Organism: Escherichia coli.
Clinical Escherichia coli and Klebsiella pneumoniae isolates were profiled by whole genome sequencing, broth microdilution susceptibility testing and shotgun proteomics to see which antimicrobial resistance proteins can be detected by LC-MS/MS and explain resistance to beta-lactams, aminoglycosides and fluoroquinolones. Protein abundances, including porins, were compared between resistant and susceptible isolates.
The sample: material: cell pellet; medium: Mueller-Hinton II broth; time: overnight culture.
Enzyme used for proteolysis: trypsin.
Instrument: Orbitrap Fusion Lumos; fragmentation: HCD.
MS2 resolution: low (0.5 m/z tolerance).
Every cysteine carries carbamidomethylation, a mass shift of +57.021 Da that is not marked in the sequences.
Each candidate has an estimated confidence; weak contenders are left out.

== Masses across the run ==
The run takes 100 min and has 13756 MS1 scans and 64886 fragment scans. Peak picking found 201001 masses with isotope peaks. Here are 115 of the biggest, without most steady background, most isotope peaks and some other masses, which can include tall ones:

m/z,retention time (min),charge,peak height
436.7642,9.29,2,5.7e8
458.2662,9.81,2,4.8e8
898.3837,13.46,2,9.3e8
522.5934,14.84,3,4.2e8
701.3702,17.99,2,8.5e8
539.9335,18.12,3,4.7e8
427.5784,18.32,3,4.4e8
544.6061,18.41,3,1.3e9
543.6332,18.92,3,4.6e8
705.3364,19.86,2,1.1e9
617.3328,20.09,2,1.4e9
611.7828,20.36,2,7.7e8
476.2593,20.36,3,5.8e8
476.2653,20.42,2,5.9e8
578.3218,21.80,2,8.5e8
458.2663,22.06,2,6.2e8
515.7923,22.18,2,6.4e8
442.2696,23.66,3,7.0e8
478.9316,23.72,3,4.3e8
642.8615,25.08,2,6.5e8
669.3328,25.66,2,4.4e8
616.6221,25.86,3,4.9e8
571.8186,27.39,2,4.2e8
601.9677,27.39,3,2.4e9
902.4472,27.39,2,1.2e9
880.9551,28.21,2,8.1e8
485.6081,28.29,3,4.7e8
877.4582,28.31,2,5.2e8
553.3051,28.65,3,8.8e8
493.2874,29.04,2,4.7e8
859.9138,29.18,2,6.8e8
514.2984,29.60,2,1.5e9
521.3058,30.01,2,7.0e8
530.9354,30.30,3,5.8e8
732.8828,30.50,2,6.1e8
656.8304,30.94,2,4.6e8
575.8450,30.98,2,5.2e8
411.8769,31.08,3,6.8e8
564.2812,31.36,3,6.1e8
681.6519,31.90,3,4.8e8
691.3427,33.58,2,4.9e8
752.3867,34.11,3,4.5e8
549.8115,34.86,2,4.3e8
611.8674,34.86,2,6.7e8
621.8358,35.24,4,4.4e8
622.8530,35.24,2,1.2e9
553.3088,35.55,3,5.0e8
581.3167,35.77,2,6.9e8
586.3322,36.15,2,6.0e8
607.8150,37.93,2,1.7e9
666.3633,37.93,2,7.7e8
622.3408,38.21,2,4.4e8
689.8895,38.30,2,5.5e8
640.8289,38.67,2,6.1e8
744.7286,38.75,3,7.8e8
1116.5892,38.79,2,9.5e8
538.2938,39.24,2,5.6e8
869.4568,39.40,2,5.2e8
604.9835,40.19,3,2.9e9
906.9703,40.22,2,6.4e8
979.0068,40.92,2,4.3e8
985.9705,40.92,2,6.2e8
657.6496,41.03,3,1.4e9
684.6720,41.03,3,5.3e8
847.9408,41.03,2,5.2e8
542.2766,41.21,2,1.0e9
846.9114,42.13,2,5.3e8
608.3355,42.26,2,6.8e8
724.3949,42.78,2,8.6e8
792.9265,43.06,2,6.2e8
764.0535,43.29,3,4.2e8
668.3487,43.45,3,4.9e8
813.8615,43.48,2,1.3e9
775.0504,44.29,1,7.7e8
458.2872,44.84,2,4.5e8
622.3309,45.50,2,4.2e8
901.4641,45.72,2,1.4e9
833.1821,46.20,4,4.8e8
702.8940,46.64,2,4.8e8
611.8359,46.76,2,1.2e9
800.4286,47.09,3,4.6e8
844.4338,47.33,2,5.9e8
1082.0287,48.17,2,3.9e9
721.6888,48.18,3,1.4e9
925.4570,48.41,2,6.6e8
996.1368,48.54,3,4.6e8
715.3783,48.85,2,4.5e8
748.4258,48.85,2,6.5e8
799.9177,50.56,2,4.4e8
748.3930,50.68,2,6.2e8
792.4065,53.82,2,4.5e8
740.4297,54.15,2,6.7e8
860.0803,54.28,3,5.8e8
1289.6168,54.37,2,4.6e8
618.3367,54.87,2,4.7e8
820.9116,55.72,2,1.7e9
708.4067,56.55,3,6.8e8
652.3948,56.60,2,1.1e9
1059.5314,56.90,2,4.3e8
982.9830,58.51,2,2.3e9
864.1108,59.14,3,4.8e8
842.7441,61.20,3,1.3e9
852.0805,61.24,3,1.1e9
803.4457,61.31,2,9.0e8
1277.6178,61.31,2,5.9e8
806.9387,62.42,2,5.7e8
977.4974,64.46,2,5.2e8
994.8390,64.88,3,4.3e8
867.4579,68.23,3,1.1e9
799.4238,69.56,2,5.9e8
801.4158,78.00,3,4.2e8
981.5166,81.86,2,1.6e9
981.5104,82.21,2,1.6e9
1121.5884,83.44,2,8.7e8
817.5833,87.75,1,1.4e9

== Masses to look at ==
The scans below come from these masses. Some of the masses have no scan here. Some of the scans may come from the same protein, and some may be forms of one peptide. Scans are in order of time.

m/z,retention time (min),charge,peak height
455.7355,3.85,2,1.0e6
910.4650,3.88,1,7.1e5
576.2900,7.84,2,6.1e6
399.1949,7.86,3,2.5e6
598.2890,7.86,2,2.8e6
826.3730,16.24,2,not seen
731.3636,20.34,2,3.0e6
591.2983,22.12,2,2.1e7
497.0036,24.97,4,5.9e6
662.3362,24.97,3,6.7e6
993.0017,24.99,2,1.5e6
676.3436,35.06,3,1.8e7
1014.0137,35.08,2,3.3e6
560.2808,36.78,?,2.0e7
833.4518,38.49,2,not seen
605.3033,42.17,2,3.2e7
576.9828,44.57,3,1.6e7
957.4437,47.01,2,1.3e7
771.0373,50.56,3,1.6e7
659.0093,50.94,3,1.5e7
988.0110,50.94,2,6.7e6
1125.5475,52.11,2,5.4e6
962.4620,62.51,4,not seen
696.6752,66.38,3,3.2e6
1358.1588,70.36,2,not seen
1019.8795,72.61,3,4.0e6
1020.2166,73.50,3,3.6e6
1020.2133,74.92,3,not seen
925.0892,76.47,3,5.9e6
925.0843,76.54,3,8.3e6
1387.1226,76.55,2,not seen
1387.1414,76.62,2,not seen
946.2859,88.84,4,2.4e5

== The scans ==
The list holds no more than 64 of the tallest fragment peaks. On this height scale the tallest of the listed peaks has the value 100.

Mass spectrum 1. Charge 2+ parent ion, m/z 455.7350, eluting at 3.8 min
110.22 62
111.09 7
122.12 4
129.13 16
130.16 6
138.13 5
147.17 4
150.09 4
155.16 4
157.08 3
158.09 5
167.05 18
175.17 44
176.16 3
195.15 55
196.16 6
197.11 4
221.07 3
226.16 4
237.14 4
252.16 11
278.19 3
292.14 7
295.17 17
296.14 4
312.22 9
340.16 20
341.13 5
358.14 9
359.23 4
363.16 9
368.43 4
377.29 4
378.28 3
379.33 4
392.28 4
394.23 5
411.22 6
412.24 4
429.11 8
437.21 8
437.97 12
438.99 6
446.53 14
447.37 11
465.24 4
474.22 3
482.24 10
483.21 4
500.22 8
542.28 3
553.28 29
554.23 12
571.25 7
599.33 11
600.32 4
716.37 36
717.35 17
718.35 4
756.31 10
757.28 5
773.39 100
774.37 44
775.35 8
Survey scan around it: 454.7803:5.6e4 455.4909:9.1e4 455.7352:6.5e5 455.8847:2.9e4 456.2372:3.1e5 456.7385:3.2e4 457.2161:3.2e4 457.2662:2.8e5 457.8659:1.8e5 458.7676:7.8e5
Best match: HGYAAVHR [confident]
Source protein: Cysteine desulfurase (sufS, Q7ADI4)
Explained peaks: [(157.08, "y(1)-H2O"), (158.09, "y(1)-NH3"), (167.05, "a(2)"), (175.17, "y(1)"), (195.15, "b(2)"), (295.17, "y(2)-NH3"), (312.22, "y(2)"), (340.16, "b(3)-H2O"), (358.14, "b(3)"), (394.23, "y(3)-NH3"), (429.11, "b(4)"), (446.53, "p-H2O^2"), (465.24, "y(4)-NH3"), (482.24, "y(4) or b(5)-H2O"), (500.22, "b(5)"), (553.28, "y(5)"), (554.23, "y(5) M+1"), (571.25, "a(6)"), (599.33, "b(6)"), (600.32, "b(6) M+1"), (716.37, "y(6)"), (717.35, "y(6) M+1"), (756.31, "y(7)-NH3"), (757.28, "y(7)-NH3 M+1"), (773.39, "y(7)"), (774.37, "y(7) M+1")]

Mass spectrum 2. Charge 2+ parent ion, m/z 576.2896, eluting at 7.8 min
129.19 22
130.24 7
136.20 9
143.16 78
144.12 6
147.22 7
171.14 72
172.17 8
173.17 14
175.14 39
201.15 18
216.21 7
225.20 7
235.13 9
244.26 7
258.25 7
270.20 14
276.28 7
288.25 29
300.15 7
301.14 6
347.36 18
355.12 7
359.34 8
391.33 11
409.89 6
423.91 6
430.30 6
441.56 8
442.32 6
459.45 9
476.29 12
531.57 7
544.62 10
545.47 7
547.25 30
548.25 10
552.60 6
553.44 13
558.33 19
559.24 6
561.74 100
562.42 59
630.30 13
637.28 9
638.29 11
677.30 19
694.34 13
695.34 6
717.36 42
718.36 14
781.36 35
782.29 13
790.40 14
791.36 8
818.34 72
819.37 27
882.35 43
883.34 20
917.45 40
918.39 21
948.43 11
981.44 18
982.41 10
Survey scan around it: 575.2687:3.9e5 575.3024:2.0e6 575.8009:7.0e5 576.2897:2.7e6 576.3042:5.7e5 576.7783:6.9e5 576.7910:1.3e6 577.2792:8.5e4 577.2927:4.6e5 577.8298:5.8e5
Best match: AVVTSM[+15.9949]AETAR [confident]
Source protein: Carbamoyl dehydratase HypE (hypE, P24193)
Explained peaks: [(143.16, "a(2)"), (171.14, "b(2)"), (175.14, "y(1)"), (270.20, "b(3)"), (347.36, "y(3)"), (391.33, "y(7)^2"), (430.30, "a(5)"), (476.29, "y(4)"), (547.25, "y(5)"), (548.25, "y(5) M+1"), (677.30, "y(6)-NH3"), (694.34, "y(6)"), (695.34, "y(6) M+1"), (781.36, "y(7)"), (782.29, "y(7) M+1"), (882.35, "y(8)"), (883.34, "y(8) M+1"), (981.44, "y(9)"), (982.41, "y(9) M+1")]

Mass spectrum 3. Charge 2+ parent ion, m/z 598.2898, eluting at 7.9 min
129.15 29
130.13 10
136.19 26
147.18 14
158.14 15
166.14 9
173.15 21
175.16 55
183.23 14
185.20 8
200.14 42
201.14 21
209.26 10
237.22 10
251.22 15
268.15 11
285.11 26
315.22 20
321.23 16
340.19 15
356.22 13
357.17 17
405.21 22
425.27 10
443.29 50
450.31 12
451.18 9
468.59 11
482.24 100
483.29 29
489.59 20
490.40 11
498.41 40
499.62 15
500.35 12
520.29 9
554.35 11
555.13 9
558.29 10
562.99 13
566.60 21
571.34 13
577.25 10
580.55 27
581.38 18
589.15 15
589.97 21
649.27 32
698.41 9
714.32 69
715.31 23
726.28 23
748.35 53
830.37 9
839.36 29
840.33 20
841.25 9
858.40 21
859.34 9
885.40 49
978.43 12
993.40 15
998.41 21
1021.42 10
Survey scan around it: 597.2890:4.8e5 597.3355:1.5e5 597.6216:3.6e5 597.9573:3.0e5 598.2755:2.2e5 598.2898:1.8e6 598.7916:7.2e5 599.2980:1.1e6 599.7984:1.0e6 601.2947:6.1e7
Best match: AERLEDGSYR [confident]
Source protein: Putative acyl-CoA dehydrogenase AidB (aidB, P33224)
Explained peaks: [(136.19, "Y immonium"), (158.14, "y(1)-NH3"), (173.15, "a(2)"), (175.16, "y(1)"), (340.19, "b(3)-NH3"), (357.17, "b(3)"), (425.27, "y(3)"), (482.24, "y(4)"), (483.29, "y(4) M+1"), (498.41, "y(8)^2"), (562.99, "y(9)^2"), (571.34, "a(5)"), (589.15, "p-H2O^2"), (714.32, "b(6)"), (715.31, "b(6) M+1"), (726.28, "y(6)"), (839.36, "y(7)"), (840.33, "y(7) M+1"), (858.40, "b(8)"), (859.34, "b(8) M+1"), (978.43, "y(8)-NH3"), (1021.42, "b(9)")]

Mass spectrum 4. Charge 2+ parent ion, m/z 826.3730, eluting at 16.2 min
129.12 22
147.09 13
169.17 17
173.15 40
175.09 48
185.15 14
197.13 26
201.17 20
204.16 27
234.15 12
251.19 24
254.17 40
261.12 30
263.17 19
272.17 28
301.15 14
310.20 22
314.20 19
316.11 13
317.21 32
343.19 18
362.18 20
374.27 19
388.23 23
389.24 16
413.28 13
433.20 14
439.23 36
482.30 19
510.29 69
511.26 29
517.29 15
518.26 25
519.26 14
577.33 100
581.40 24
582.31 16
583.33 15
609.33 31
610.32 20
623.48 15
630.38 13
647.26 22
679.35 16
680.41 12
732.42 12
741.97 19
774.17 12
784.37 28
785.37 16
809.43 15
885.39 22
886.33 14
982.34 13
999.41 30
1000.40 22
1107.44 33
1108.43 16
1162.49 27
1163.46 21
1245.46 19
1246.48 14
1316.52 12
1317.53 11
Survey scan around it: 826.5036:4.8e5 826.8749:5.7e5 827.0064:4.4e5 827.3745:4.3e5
Best match: ASLAM[+15.9949]YNTHEEVDR [confident]
Source protein: Cysteine desulfurase (sufS, Q7ADI4)
Explained peaks: [(175.09, "y(1)"), (254.17, "b(3)-H2O"), (272.17, "b(3)"), (343.19, "b(4)"), (389.24, "y(3)"), (518.26, "y(4)"), (647.26, "y(5)"), (784.37, "y(6)"), (785.37, "y(6) M+1"), (885.39, "y(7)"), (886.33, "y(7) M+1"), (999.41, "y(8)"), (1000.40, "y(8) M+1"), (1162.49, "y(9)"), (1163.46, "y(9) M+1"), (1245.46, "b(11)-H2O")]

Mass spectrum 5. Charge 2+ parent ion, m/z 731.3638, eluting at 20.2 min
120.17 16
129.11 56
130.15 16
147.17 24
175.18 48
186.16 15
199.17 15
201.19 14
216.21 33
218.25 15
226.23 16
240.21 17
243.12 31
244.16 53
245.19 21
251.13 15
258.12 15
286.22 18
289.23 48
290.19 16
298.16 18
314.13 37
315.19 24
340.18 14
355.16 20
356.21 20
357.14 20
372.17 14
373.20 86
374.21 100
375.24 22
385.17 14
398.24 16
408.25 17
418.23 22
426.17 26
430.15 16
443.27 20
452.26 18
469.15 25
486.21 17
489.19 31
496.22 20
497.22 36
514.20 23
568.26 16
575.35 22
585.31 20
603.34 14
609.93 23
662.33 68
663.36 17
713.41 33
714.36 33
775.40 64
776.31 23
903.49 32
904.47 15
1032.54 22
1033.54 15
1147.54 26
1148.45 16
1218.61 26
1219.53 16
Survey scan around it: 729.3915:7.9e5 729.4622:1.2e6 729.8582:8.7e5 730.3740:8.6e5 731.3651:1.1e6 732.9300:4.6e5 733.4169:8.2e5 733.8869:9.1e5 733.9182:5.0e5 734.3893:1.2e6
Best match: NEADEKLSAELSR [confident]
Source protein: RNA polymerase-associated protein RapA (rapA, P60241)
Explained peaks: [(175.18, "y(1)"), (216.21, "a(2)"), (244.16, "b(2)"), (298.16, "b(3)-NH3"), (375.24, "y(3)"), (430.15, "b(4)"), (452.26, "y(8)^2"), (486.21, "y(4)-H2O"), (575.35, "y(5)"), (609.93, "y(11)^2"), (662.33, "y(6)"), (663.36, "y(6) M+1"), (775.40, "y(7)"), (776.31, "y(7) M+1"), (903.49, "y(8)"), (904.47, "y(8) M+1"), (1032.54, "y(9)"), (1033.54, "y(9) M+1"), (1147.54, "y(10)"), (1148.45, "y(10) M+1"), (1218.61, "y(11)"), (1219.53, "y(11) M+1")]

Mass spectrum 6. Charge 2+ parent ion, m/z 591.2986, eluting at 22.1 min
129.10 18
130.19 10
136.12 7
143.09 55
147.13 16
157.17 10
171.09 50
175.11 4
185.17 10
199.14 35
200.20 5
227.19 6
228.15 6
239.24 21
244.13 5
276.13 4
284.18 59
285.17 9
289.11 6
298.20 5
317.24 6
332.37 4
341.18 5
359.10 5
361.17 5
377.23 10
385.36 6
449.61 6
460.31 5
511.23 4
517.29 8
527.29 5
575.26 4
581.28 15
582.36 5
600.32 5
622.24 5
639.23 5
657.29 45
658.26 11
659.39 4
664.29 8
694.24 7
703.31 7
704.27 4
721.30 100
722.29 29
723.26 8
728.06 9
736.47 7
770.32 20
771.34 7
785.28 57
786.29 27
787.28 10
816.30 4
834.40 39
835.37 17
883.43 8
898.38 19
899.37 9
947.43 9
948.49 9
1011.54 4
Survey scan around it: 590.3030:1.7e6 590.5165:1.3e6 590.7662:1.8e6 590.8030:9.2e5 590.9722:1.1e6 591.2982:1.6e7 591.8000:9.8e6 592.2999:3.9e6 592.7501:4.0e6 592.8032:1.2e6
Best match: GLLIGM[+15.9949]GM[+15.9949]TEK [confident]
Source protein: Putative acyl-CoA dehydrogenase AidB (aidB, P33224)
Explained peaks: [(129.10, "y(1)-H2O"), (143.09, "a(2)"), (147.13, "y(1)"), (171.09, "b(2)"), (276.13, "y(2)"), (284.18, "b(3)"), (359.10, "y(3)-H2O"), (377.23, "y(3)"), (581.28, "y(5)"), (785.28, "y(7)"), (786.29, "y(7) M+1"), (898.38, "y(8)"), (899.37, "y(8) M+1"), (1011.54, "y(9)")]

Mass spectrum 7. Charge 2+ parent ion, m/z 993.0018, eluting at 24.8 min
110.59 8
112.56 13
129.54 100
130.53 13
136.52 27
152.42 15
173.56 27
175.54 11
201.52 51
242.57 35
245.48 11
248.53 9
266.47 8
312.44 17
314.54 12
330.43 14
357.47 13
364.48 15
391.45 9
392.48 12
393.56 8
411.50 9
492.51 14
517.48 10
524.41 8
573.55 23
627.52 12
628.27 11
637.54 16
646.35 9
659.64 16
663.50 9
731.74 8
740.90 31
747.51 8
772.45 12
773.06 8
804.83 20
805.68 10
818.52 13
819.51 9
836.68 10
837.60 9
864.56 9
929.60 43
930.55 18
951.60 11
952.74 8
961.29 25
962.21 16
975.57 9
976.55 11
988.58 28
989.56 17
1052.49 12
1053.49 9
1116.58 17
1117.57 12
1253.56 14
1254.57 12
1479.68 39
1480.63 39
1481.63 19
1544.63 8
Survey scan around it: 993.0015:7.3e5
Best match: SLLKPEHQGLATEVM[+15.9949]CR [probable]
Source protein: Selenide, water dikinase (selD, P66794)
Explained peaks: [(659.64, "y(11)^2"), (772.45, "y(13)^2"), (836.68, "y(14)^2"), (1052.49, "y(9)"), (1053.49, "y(9) M+1")]

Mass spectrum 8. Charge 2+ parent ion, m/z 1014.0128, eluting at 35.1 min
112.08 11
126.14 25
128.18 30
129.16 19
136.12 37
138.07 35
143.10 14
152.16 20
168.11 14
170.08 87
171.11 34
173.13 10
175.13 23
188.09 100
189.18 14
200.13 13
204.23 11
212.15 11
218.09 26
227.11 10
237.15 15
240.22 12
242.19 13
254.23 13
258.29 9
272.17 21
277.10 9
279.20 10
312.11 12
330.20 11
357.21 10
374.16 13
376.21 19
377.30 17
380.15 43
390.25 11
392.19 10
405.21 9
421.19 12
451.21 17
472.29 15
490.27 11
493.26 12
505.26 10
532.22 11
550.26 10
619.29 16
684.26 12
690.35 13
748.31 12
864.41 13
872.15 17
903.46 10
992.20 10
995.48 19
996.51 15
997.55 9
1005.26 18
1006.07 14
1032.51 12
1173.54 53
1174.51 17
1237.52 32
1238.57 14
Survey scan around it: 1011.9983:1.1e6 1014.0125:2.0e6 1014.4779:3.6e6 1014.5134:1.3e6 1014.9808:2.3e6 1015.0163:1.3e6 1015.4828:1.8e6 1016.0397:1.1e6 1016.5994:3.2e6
Best match: AVNPNIRDDELTAIESNR [probable]
Source protein: RNA polymerase-associated protein RapA (rapA, P60241)
Explained peaks: [(143.10, "a(2)"), (175.13, "y(1)"), (272.17, "y(2)-NH3"), (376.21, "y(3)"), (505.26, "y(4)"), (748.31, "b(7)-NH3"), (872.15, "y(15)^2"), (903.46, "y(8)"), (995.48, "b(9)"), (996.51, "b(9) M+1"), (1005.26, "p-H2O^2"), (1032.51, "y(9)"), (1237.52, "b(11)"), (1238.57, "b(11) M+1")]

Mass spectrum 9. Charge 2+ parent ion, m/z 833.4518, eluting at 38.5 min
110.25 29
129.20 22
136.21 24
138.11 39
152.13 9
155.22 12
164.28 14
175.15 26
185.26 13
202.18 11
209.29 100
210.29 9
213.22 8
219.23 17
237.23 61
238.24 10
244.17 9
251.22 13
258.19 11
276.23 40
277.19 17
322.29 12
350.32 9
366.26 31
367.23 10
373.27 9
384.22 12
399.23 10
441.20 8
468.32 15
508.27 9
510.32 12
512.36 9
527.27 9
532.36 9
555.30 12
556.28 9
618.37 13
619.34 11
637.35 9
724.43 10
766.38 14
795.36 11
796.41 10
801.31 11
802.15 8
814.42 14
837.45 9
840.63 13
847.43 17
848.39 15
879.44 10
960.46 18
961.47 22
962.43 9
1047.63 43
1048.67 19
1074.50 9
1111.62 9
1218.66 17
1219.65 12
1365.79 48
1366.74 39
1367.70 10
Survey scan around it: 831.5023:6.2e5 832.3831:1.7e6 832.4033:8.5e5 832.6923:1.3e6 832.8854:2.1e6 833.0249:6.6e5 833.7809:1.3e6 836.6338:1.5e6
Best match: HVFGNPLIQQPLM[+15.9949]R [confident]
Source protein: Putative acyl-CoA dehydrogenase AidB (aidB, P33224)
Explained peaks: [(175.15, "y(1)"), (209.29, "a(2)"), (219.23, "b(2)-H2O"), (237.23, "b(2)"), (322.29, "y(2)"), (366.26, "b(3)-H2O"), (367.23, "b(3)-H2O M+1"), (384.22, "b(3)"), (441.20, "b(4)"), (527.27, "a(5)"), (532.36, "y(4)"), (555.30, "b(5)"), (1111.62, "y(9)")]

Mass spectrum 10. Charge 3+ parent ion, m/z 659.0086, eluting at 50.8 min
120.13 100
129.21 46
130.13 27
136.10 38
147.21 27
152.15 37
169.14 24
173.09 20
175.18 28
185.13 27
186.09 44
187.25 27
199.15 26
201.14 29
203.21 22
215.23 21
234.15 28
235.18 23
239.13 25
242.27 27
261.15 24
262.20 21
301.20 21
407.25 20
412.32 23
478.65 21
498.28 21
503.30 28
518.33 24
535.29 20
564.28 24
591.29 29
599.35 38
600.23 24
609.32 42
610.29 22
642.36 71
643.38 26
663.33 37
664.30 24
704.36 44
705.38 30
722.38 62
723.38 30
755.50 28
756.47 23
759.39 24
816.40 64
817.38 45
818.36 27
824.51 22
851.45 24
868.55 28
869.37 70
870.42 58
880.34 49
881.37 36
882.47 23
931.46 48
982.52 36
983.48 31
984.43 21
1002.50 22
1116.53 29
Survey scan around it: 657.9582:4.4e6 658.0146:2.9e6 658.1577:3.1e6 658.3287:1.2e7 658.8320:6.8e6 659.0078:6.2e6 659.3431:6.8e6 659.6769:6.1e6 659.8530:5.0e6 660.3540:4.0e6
Best match: EITHQLFLLGCGAQM[+15.9949]LK [confident]
Source protein: Putative acyl-CoA dehydrogenase AidB (aidB, P33224)
Explained peaks: [(120.13, "F immonium"), (147.21, "y(1)"), (407.25, "y(3)"), (412.32, "y(7)^2"), (535.29, "y(4)"), (591.29, "b(5)-H2O"), (609.32, "b(5)"), (610.29, "b(5) M+1"), (663.33, "y(6)"), (704.36, "b(6)-H2O"), (722.38, "b(6)"), (723.38, "b(6) M+1"), (816.40, "y(14)^2"), (851.45, "b(7)-H2O"), (869.37, "b(7)"), (880.34, "y(8)"), (982.52, "b(8)")]

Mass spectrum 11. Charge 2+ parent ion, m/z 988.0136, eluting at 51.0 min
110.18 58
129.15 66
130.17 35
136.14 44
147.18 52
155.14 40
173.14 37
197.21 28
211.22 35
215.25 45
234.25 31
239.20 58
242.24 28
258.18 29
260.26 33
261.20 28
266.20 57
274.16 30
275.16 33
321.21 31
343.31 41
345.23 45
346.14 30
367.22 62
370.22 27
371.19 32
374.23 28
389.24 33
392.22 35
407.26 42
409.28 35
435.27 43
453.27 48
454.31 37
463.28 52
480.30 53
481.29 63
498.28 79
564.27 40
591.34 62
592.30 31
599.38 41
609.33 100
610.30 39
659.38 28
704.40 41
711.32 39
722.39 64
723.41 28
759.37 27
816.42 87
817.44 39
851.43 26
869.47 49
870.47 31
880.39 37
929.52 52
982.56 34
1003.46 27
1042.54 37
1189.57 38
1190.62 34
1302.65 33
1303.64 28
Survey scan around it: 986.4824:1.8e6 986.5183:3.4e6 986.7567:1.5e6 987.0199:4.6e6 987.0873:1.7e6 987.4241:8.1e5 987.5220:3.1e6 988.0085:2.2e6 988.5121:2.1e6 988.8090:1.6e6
Same neutral mass as scan 10, in a different charge state and at about the same time. The peaks in common include scan 10's b(5), b(6), b(7), b(8), y(1), y(3), y(8) and y(14)^2.
Best match: EITHQLFLLGCGAQM[+15.9949]LK [confident]
Source protein: Putative acyl-CoA dehydrogenase AidB (aidB, P33224)
Explained peaks: [(110.18, "H immonium"), (129.15, "y(1)-H2O"), (147.18, "y(1)"), (215.25, "a(2)"), (242.24, "y(2)-H2O"), (260.26, "y(2)"), (389.24, "y(3)-H2O"), (407.26, "y(3)"), (463.28, "b(4)-H2O"), (481.29, "b(4)"), (591.34, "b(5)-H2O"), (592.30, "b(5)-H2O M+1"), (609.33, "b(5)"), (610.30, "b(5) M+1"), (704.40, "b(6)-H2O"), (722.39, "b(6)"), (723.41, "b(6) M+1"), (816.42, "y(14)^2"), (851.43, "b(7)-H2O"), (869.47, "b(7)"), (870.47, "b(7) M+1"), (880.39, "y(8)"), (982.56, "b(8)")]

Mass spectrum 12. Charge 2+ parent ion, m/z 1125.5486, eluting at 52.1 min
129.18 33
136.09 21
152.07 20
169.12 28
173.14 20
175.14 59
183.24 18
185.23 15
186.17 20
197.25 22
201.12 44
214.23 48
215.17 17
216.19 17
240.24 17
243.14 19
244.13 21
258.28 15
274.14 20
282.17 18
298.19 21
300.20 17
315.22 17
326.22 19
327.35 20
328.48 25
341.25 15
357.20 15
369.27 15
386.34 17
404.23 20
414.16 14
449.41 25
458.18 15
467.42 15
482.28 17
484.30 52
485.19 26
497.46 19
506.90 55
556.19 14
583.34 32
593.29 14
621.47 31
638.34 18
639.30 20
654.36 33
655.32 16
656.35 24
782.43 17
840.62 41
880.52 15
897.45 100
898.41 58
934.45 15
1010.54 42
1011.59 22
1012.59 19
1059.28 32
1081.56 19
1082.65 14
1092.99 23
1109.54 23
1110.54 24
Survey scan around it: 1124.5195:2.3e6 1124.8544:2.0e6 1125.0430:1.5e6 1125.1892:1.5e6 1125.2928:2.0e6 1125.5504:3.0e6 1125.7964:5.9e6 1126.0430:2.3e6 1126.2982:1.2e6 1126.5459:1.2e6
Best match: unidentified

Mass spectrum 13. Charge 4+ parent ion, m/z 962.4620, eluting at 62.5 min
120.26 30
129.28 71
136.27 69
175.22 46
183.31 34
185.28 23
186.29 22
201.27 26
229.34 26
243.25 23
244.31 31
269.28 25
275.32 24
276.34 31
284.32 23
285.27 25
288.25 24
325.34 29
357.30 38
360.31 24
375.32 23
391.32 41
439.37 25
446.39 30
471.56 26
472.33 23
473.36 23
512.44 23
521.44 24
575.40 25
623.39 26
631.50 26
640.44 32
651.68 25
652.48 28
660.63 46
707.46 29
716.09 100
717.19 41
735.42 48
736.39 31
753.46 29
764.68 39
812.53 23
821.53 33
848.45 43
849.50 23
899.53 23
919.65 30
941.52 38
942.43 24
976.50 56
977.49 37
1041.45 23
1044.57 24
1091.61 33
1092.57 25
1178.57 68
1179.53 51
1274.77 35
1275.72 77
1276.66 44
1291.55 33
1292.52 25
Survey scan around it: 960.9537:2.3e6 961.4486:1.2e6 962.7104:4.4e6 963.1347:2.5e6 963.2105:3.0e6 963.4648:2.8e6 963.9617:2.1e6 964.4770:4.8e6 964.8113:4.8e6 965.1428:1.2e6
Best match: M[+15.9949]HW[+3.9949]QTHTVFNQPIPLNNSNLYLSDGALCEAVTR [likely]
Source protein: Putative acyl-CoA dehydrogenase AidB (aidB, P33224), if the peptide is right
Explained peaks: [(120.26, "F immonium"), (136.27, "Y immonium"), (175.22, "y(1)"), (276.34, "y(2)"), (285.27, "b(2)"), (288.25, "y(5)^2"), (375.32, "y(3)"), (446.39, "y(4)"), (521.44, "b(8)^2"), (575.40, "y(5)"), (716.09, "b(11)^2"), (735.42, "y(6)"), (764.68, "b(12)^2"), (848.45, "y(7)"), (849.50, "y(7) M+1"), (919.65, "y(8) or b(23)^3"), (976.50, "y(9)"), (977.49, "y(9) M+1"), (1041.45, "b(8)"), (1091.61, "y(10)"), (1092.57, "y(10) M+1"), (1178.57, "y(11)"), (1179.53, "y(11) M+1"), (1291.55, "y(12)"), (1292.52, "y(12) M+1")]

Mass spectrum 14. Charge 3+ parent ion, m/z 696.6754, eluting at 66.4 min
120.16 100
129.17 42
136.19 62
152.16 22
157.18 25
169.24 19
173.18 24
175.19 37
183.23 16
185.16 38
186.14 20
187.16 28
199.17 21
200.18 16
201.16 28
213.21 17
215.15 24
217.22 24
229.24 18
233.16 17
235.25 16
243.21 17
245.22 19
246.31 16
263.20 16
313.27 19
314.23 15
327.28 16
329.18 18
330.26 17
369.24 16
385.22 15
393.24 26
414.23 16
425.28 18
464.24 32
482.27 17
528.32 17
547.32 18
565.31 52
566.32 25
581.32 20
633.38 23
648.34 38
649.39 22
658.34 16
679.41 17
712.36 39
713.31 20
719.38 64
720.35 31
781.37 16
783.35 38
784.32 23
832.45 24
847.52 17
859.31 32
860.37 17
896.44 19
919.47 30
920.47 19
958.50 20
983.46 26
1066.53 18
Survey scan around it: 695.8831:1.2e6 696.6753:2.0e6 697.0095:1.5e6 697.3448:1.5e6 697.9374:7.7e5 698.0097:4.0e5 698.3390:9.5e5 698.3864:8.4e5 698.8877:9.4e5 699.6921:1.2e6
Best match: LAQTNSEDVFSLAM[+15.9949]TAFAR [confident]
Source protein: Tail-specific protease (prc, P23865)
Explained peaks: [(120.16, "F immonium"), (175.19, "y(1)"), (185.16, "b(2)"), (313.27, "b(3)"), (393.24, "y(3)"), (414.23, "b(4)"), (464.24, "y(4)"), (528.32, "b(5)"), (547.32, "y(5)-H2O"), (565.31, "y(5)"), (566.32, "y(5) M+1"), (712.36, "y(6)"), (713.31, "y(6) M+1"), (781.37, "y(14)^2"), (783.35, "y(7)"), (784.32, "y(7) M+1"), (859.31, "b(8)"), (860.37, "b(8) M+1"), (896.44, "y(8)"), (958.50, "b(9)"), (983.46, "y(9)")]

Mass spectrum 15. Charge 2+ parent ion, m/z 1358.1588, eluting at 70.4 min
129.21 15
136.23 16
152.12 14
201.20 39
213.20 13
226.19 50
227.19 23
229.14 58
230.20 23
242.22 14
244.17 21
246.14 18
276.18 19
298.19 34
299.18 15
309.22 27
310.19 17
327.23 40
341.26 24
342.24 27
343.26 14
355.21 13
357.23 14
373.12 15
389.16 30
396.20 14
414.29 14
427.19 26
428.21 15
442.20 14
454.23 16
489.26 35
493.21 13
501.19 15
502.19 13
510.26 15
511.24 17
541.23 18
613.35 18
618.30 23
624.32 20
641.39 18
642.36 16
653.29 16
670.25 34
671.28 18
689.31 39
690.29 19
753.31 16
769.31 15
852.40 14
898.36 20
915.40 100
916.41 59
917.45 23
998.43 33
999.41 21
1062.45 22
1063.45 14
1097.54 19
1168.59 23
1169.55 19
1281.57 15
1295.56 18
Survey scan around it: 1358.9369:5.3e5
Best match: DLLCDPQTSGGLLLAVM[+15.9949]PEAENEVK [probable]
Source protein: Selenide, water dikinase (selD, P66794)
Explained peaks: [(201.20, "a(2)"), (229.14, "b(2)"), (246.14, "y(2)"), (342.24, "b(3)"), (357.23, "y(3)-H2O"), (489.26, "y(4)"), (502.19, "b(4)"), (618.30, "y(5)"), (689.31, "y(6)"), (690.29, "y(6) M+1"), (898.36, "y(8)-NH3"), (915.40, "y(8)"), (916.41, "y(8) M+1"), (1062.45, "y(9)"), (1063.45, "y(9) M+1")]

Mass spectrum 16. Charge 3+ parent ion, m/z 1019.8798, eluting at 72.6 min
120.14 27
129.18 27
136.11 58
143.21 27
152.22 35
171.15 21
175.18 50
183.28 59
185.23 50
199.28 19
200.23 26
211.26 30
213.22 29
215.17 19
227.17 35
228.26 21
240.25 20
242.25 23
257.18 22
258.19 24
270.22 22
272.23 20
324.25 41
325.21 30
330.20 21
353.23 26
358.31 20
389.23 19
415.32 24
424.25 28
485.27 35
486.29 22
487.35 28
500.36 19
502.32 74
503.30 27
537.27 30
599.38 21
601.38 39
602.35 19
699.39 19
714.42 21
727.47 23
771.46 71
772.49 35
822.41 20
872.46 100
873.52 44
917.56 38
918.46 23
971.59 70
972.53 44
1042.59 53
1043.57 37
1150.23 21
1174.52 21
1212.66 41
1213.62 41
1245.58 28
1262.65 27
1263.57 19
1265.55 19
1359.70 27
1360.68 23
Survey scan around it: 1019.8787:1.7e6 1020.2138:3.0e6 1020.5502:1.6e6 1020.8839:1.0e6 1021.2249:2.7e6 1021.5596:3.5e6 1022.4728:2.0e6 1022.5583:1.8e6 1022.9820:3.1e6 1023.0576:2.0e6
Best match: QAGIALAGGHSIDAPEPIFGLAVTGIVPTER [probable]
Source protein: Selenide, water dikinase (selD, P66794)
Explained peaks: [(120.14, "F immonium"), (129.18, "b(3)^2"), (175.18, "y(1)"), (200.23, "b(2)"), (257.18, "b(3)"), (353.23, "b(4)-NH3"), (424.25, "b(5)-NH3"), (485.27, "y(4)-NH3"), (502.32, "y(4)"), (503.30, "y(4) M+1"), (601.38, "y(5)"), (602.35, "y(5) M+1"), (714.42, "y(6)"), (771.46, "y(7)"), (772.49, "y(7) M+1"), (872.46, "y(8)"), (873.52, "y(8) M+1"), (971.59, "y(9)"), (972.53, "y(9) M+1"), (1042.59, "y(10)"), (1043.57, "y(10) M+1"), (1174.52, "b(13)-NH3"), (1212.66, "y(12)"), (1245.58, "b(14)-NH3"), (1262.65, "b(14)"), (1263.57, "b(14) M+1"), (1359.70, "b(15) or y(13)")]

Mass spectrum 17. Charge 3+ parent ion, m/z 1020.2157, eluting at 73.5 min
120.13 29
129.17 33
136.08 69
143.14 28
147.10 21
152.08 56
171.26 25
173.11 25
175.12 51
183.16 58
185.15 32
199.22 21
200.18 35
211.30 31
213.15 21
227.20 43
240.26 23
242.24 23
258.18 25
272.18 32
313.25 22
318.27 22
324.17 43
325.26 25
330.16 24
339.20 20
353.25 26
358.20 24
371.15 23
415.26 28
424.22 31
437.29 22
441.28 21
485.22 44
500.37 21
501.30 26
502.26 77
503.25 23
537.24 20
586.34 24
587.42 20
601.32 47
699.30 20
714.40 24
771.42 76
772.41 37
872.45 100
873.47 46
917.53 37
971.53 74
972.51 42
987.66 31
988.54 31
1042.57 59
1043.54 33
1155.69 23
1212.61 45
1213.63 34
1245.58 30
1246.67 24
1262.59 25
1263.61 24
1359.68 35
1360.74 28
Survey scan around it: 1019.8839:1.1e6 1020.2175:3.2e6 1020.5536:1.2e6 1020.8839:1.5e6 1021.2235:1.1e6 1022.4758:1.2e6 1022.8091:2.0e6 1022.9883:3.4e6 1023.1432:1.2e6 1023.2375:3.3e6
Best match: QAGIALAGGHSIDAPEPIFGLAVTGIVPTER isolated at M+1 [likely] / Q[+0.9840]AGIALAGGHSIDAPEPIFGLAVTGIVPTER [unlikely]
A deamidated peptide is hard to tell from a heavier isotope of the unmodified one.
Source protein: Selenide, water dikinase (selD, P66794)
Explained peaks for the leading candidate: [(120.13, "F immonium"), (175.12, "y(1)"), (200.18, "b(2)"), (313.25, "b(7)^2"), (353.25, "b(4)-NH3"), (358.20, "y(6)^2"), (424.22, "b(5)-NH3"), (441.28, "b(5)"), (485.22, "y(4)-NH3"), (502.26, "y(4)"), (503.25, "y(4) M+1"), (537.24, "b(6)-NH3"), (601.32, "y(5)"), (714.40, "y(6)"), (771.42, "y(7)"), (772.41, "y(7) M+1"), (872.45, "y(8)"), (873.47, "y(8) M+1"), (971.53, "y(9)"), (972.51, "y(9) M+1"), (1042.57, "y(10)"), (1043.54, "y(10) M+1"), (1155.69, "y(11)"), (1212.61, "y(12)"), (1213.63, "y(12) M+1"), (1245.58, "b(14)-NH3"), (1246.67, "b(14)-NH3 M+1"), (1262.59, "b(14)"), (1263.61, "b(14) M+1"), (1359.68, "y(13) or b(15)")]

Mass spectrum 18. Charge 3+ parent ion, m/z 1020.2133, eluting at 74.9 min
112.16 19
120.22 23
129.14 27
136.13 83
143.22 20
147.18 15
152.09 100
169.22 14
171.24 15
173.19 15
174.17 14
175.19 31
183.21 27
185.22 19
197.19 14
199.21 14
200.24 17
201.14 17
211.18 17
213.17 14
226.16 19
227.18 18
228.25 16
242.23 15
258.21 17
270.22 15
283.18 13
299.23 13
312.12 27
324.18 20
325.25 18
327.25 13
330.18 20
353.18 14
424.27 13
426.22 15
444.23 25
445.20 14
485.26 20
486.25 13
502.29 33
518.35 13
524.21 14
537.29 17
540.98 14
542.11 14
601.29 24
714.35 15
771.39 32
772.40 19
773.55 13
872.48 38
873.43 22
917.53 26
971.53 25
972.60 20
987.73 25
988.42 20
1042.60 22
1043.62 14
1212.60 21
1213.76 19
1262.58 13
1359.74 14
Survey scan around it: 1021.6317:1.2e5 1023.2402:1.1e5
Best match: Q[+0.9840]AGIALAGGHSIDAPEPIFGLAVTGIVPTER [possible] / QAGIALAGGHSIDAPEPIFGLAVTGIVPTER isolated at M+1 [possible]
A deamidated peptide is hard to tell from a heavier isotope of the unmodified one.
Source protein: Selenide, water dikinase (selD, P66794)
Explained peaks for the leading candidate: [(120.22, "F immonium"), (175.19, "y(1)"), (201.14, "b(2)"), (258.21, "b(3)"), (353.18, "b(4)-H2O"), (424.27, "b(5)-H2O"), (485.26, "y(4)-NH3"), (502.29, "y(4)"), (537.29, "b(6)-H2O"), (601.29, "y(5)"), (714.35, "y(6)"), (771.39, "y(7)"), (772.40, "y(7) M+1"), (872.48, "y(8)"), (873.43, "y(8) M+1"), (971.53, "y(9)"), (972.60, "y(9) M+1"), (1042.60, "y(10)"), (1043.62, "y(10) M+1"), (1212.60, "y(12)"), (1213.76, "y(12) M+1"), (1359.74, "y(13)")]

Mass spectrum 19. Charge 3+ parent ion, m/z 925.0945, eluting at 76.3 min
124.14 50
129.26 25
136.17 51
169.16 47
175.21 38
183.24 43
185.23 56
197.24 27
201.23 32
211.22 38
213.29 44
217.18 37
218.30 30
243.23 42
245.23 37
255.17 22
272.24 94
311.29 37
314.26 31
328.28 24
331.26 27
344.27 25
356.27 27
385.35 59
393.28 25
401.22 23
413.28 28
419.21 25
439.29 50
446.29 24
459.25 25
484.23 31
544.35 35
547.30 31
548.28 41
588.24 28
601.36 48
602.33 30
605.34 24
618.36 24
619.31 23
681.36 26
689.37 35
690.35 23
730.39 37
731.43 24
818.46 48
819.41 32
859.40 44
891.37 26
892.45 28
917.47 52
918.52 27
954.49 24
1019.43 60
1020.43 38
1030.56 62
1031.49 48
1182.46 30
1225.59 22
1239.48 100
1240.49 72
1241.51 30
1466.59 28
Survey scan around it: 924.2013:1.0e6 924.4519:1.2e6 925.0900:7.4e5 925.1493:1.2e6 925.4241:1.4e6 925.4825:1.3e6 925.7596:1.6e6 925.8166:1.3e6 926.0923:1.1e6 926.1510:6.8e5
Best match: GM[+15.9949]PFVAEAM[+15.9949]EVLGGIGYCEESELPR [probable]
Source protein: Putative acyl-CoA dehydrogenase AidB (aidB, P33224)
Explained peaks: [(136.17, "Y immonium"), (175.21, "y(1)"), (255.17, "y(2)-NH3"), (272.24, "y(2)"), (385.35, "y(3)"), (548.28, "b(5)"), (601.36, "y(5)"), (730.39, "y(6)"), (859.40, "y(7)"), (1019.43, "y(8)"), (1020.43, "y(8) M+1"), (1182.46, "y(9)"), (1239.48, "y(10)"), (1240.49, "y(10) M+1"), (1466.59, "y(13)")]

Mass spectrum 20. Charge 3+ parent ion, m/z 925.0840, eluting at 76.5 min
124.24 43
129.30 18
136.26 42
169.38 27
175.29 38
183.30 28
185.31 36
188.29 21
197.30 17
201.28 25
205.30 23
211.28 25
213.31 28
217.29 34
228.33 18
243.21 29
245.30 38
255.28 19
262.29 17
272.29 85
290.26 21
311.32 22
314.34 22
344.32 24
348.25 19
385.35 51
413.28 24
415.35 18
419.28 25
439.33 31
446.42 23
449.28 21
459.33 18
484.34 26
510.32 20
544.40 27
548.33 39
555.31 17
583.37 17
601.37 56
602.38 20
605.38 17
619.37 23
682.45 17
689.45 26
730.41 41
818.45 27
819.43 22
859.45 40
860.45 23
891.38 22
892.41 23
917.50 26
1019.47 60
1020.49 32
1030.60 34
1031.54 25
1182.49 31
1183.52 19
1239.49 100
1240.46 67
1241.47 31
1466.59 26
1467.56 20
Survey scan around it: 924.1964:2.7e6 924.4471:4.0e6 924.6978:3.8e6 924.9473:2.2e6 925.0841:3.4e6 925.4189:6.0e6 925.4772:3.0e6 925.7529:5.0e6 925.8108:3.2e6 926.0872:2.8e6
Same precursor as scan 19 and at about the same time. The peaks in common include that scan's y(3), y(5), y(6), y(7), y(8), y(9), y(10) and y(13).
Best match: GM[+15.9949]PFVAEAM[+15.9949]EVLGGIGYCEESELPR [confident]
Source protein: Putative acyl-CoA dehydrogenase AidB (aidB, P33224)
Explained peaks: [(136.26, "Y immonium"), (175.29, "y(1)"), (272.29, "y(2)"), (385.35, "y(3)"), (449.28, "b(4)"), (510.32, "y(8)^2"), (548.33, "b(5)"), (583.37, "y(5)-H2O"), (601.37, "y(5)"), (602.38, "y(5) M+1"), (619.37, "b(6)"), (730.41, "y(6)"), (859.45, "y(7)"), (860.45, "y(7) M+1"), (1019.47, "y(8)"), (1020.49, "y(8) M+1"), (1182.49, "y(9)"), (1183.52, "y(9) M+1"), (1239.49, "y(10)"), (1240.46, "y(10) M+1"), (1466.59, "y(13)"), (1467.56, "y(13) M+1")]

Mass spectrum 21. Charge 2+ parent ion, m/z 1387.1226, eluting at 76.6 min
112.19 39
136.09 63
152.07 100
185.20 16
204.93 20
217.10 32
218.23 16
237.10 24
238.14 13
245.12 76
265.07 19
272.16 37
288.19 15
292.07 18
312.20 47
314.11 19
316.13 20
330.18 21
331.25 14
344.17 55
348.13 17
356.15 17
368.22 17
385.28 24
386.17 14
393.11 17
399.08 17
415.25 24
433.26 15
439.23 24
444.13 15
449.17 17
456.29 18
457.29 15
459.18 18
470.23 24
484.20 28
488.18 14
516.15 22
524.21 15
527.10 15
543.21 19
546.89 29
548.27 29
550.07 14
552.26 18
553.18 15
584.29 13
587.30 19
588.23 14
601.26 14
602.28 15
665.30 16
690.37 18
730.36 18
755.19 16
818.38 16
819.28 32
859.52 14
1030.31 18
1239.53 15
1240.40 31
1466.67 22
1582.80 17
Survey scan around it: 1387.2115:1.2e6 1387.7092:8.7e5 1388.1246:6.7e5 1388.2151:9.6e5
The same neutral mass as scan 20, in a different charge state and at about the same time. Shared peaks include scan 20's b(4), b(5), y(2), y(3), y(7), y(10) and y(13).
Best match: GM[+15.9949]PFVAEAM[+15.9949]EVLGGIGYCEESELPR [probable]
Source protein: Putative acyl-CoA dehydrogenase AidB (aidB, P33224)
Explained peaks: [(136.09, "Y immonium"), (204.93, "b(2)"), (272.16, "y(2)"), (368.22, "y(3)-NH3"), (385.28, "y(3)"), (449.17, "b(4)"), (548.27, "b(5)"), (584.29, "y(5)-NH3"), (601.26, "b(6)-H2O or y(5)"), (602.28, "b(6)-NH3"), (730.36, "y(6) or b(7)-H2O"), (819.28, "b(8)"), (859.52, "y(7)"), (1239.53, "y(10)"), (1466.67, "y(13)")]

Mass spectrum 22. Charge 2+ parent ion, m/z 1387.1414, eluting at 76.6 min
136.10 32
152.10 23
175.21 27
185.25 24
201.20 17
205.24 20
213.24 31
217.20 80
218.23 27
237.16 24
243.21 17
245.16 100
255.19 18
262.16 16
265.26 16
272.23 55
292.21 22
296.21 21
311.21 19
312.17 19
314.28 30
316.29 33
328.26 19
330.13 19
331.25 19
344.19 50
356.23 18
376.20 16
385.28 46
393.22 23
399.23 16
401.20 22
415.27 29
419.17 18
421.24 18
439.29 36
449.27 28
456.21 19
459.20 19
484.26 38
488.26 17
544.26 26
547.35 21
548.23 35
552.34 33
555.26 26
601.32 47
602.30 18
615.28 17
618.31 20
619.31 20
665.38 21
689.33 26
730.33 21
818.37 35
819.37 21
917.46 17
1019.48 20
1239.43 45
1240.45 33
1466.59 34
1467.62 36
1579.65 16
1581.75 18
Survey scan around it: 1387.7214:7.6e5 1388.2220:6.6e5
The same neutral mass as scan 19, at another charge and at about the same time. Shared peaks include scan 19's b(5), y(1), y(2), y(3), y(5), y(8), y(10) and y(13).
Best match: GM[+15.9949]PFVAEAM[+15.9949]EVLGGIGYCEESELPR [probable]
Source protein: Putative acyl-CoA dehydrogenase AidB (aidB, P33224)
Explained peaks: [(136.10, "Y immonium"), (175.21, "y(1)"), (205.24, "b(2)"), (255.19, "y(2)-NH3"), (272.23, "y(2)"), (385.28, "y(3)"), (421.24, "a(4)"), (449.27, "b(4)"), (548.23, "b(5)"), (601.32, "y(5)"), (602.30, "y(5) M+1"), (619.31, "b(6)"), (730.33, "y(6) or b(7)-H2O"), (1019.48, "y(8)"), (1239.43, "y(10)"), (1240.45, "y(10) M+1"), (1466.59, "y(13)"), (1467.62, "y(13) M+1"), (1579.65, "y(14)")]

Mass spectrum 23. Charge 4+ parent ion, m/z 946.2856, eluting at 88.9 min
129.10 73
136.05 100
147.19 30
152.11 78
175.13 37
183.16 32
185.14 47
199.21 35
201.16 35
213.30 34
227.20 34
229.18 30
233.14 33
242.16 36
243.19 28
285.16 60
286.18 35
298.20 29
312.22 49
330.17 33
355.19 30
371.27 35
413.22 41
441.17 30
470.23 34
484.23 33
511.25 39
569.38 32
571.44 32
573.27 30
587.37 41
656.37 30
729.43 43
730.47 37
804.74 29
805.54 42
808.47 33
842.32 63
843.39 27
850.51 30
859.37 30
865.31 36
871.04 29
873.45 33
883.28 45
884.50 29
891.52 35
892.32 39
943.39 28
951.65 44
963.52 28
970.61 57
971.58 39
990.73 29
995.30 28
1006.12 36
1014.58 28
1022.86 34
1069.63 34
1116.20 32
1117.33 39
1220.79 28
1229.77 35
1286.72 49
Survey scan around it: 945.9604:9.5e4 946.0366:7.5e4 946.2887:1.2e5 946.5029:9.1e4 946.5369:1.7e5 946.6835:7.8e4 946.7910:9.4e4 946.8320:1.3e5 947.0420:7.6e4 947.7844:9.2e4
Best match: IDTEGALLGNIILQVLESHGVPTVNKVQLGTTPVVR isolated at M+1 [likely] / IDTEGALLGN[+0.9840]IILQVLESHGVPTVNKVQLGTTPVVR [unlikely] / IDTEGALLGNIILQ[+0.9840]VLESHGVPTVNKVQLGTTPVVR [unlikely]
A deamidated peptide is hard to tell from a heavier isotope of the unmodified one.
Source protein: Glycine betaine-binding protein YehZ (yehZ, P33362)
Explained peaks for the leading candidate: [(175.13, "y(1)"), (201.16, "a(2)"), (229.18, "b(2)"), (330.17, "b(3)"), (355.19, "y(3)-H2O"), (441.17, "b(4)-H2O"), (470.23, "y(4)"), (571.44, "y(5)"), (587.37, "b(6)"), (729.43, "y(7)"), (951.65, "y(18)^2"), (970.61, "y(9)"), (971.58, "y(9) M+1"), (995.30, "y(19)^2"), (1069.63, "y(10)"), (1116.20, "y(21)^2"), (1220.79, "y(23)-H2O^2"), (1229.77, "y(23)^2"), (1286.72, "y(24)^2")]

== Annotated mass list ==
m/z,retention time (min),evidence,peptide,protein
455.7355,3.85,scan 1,HGYAAVHR,sufS
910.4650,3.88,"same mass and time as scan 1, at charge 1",HGYAAVHR,sufS
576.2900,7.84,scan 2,AVVTSM[+15.9949]AETAR,hypE
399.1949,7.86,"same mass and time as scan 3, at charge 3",AERLEDGSYR,aidB
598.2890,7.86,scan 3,AERLEDGSYR,aidB
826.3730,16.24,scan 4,ASLAM[+15.9949]YNTHEEVDR,sufS
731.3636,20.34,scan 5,NEADEKLSAELSR,rapA
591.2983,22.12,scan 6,GLLIGM[+15.9949]GM[+15.9949]TEK,aidB
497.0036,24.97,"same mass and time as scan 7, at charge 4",SLLKPEHQGLATEVM[+15.9949]CR,selD
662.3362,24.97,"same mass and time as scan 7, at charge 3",SLLKPEHQGLATEVM[+15.9949]CR,selD
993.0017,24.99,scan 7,SLLKPEHQGLATEVM[+15.9949]CR,selD
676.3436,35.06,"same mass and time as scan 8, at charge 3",AVNPNIRDDELTAIESNR,rapA
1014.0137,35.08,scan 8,AVNPNIRDDELTAIESNR,rapA
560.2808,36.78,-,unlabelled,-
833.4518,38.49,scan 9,HVFGNPLIQQPLM[+15.9949]R,aidB
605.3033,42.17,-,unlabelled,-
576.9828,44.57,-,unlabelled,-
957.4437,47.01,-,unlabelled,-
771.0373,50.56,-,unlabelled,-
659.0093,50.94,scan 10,EITHQLFLLGCGAQM[+15.9949]LK,aidB
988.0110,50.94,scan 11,EITHQLFLLGCGAQM[+15.9949]LK,aidB
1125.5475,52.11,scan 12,unlabelled,-
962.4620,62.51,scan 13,M[+15.9949]HW[+3.9949]QTHTVFNQPIPLNNSNLYLSDGALCEAVTR (uncertain),"aidB, if the peptide is right"
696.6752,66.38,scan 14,LAQTNSEDVFSLAM[+15.9949]TAFAR,prc
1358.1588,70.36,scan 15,DLLCDPQTSGGLLLAVM[+15.9949]PEAENEVK,selD
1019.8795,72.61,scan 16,QAGIALAGGHSIDAPEPIFGLAVTGIVPTER,selD
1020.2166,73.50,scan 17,QAGIALAGGHSIDAPEPIFGLAVTGIVPTER isolated at M+1 (uncertain),selD
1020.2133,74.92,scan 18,Q[+0.9840]AGIALAGGHSIDAPEPIFGLAVTGIVPTER (uncertain),selD
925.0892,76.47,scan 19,GM[+15.9949]PFVAEAM[+15.9949]EVLGGIGYCEESELPR,aidB
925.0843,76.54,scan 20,GM[+15.9949]PFVAEAM[+15.9949]EVLGGIGYCEESELPR,aidB
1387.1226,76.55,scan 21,GM[+15.9949]PFVAEAM[+15.9949]EVLGGIGYCEESELPR,aidB
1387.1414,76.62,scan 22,GM[+15.9949]PFVAEAM[+15.9949]EVLGGIGYCEESELPR,aidB
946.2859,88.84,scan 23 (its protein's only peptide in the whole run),IDTEGALLGNIILQVLESHGVPTVNKVQLGTTPVVR isolated at M+1 (uncertain),yehZ (rests on one peptide)

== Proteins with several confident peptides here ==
- Scans 1 and 4: 2 peptides of Cysteine desulfurase (sufS, Q7ADI4). These scans cover residues 49-56 and 380-393 of its 406 residues.
- Scans 3, 6, 9, 10, 11, 19, 20, 21 and 22: 5 peptides of Putative acyl-CoA dehydrogenase AidB (aidB, P33224). These scans cover residues 177-187, 200-209, 325-338, 389-413 and 484-500 of its 541 residues. Scan 13 may belong here too.
- Scans 5 and 8: 2 peptides of RNA polymerase-associated protein RapA (rapA, P60241). These scans cover residues 908-920 and 926-943 of its 968 residues.
- Scans 7, 15, 16, 17 and 18: 3 peptides of Selenide, water dikinase (selD, P66794). These scans cover residues 131-161, 192-208 and 294-318 of its 347 residues.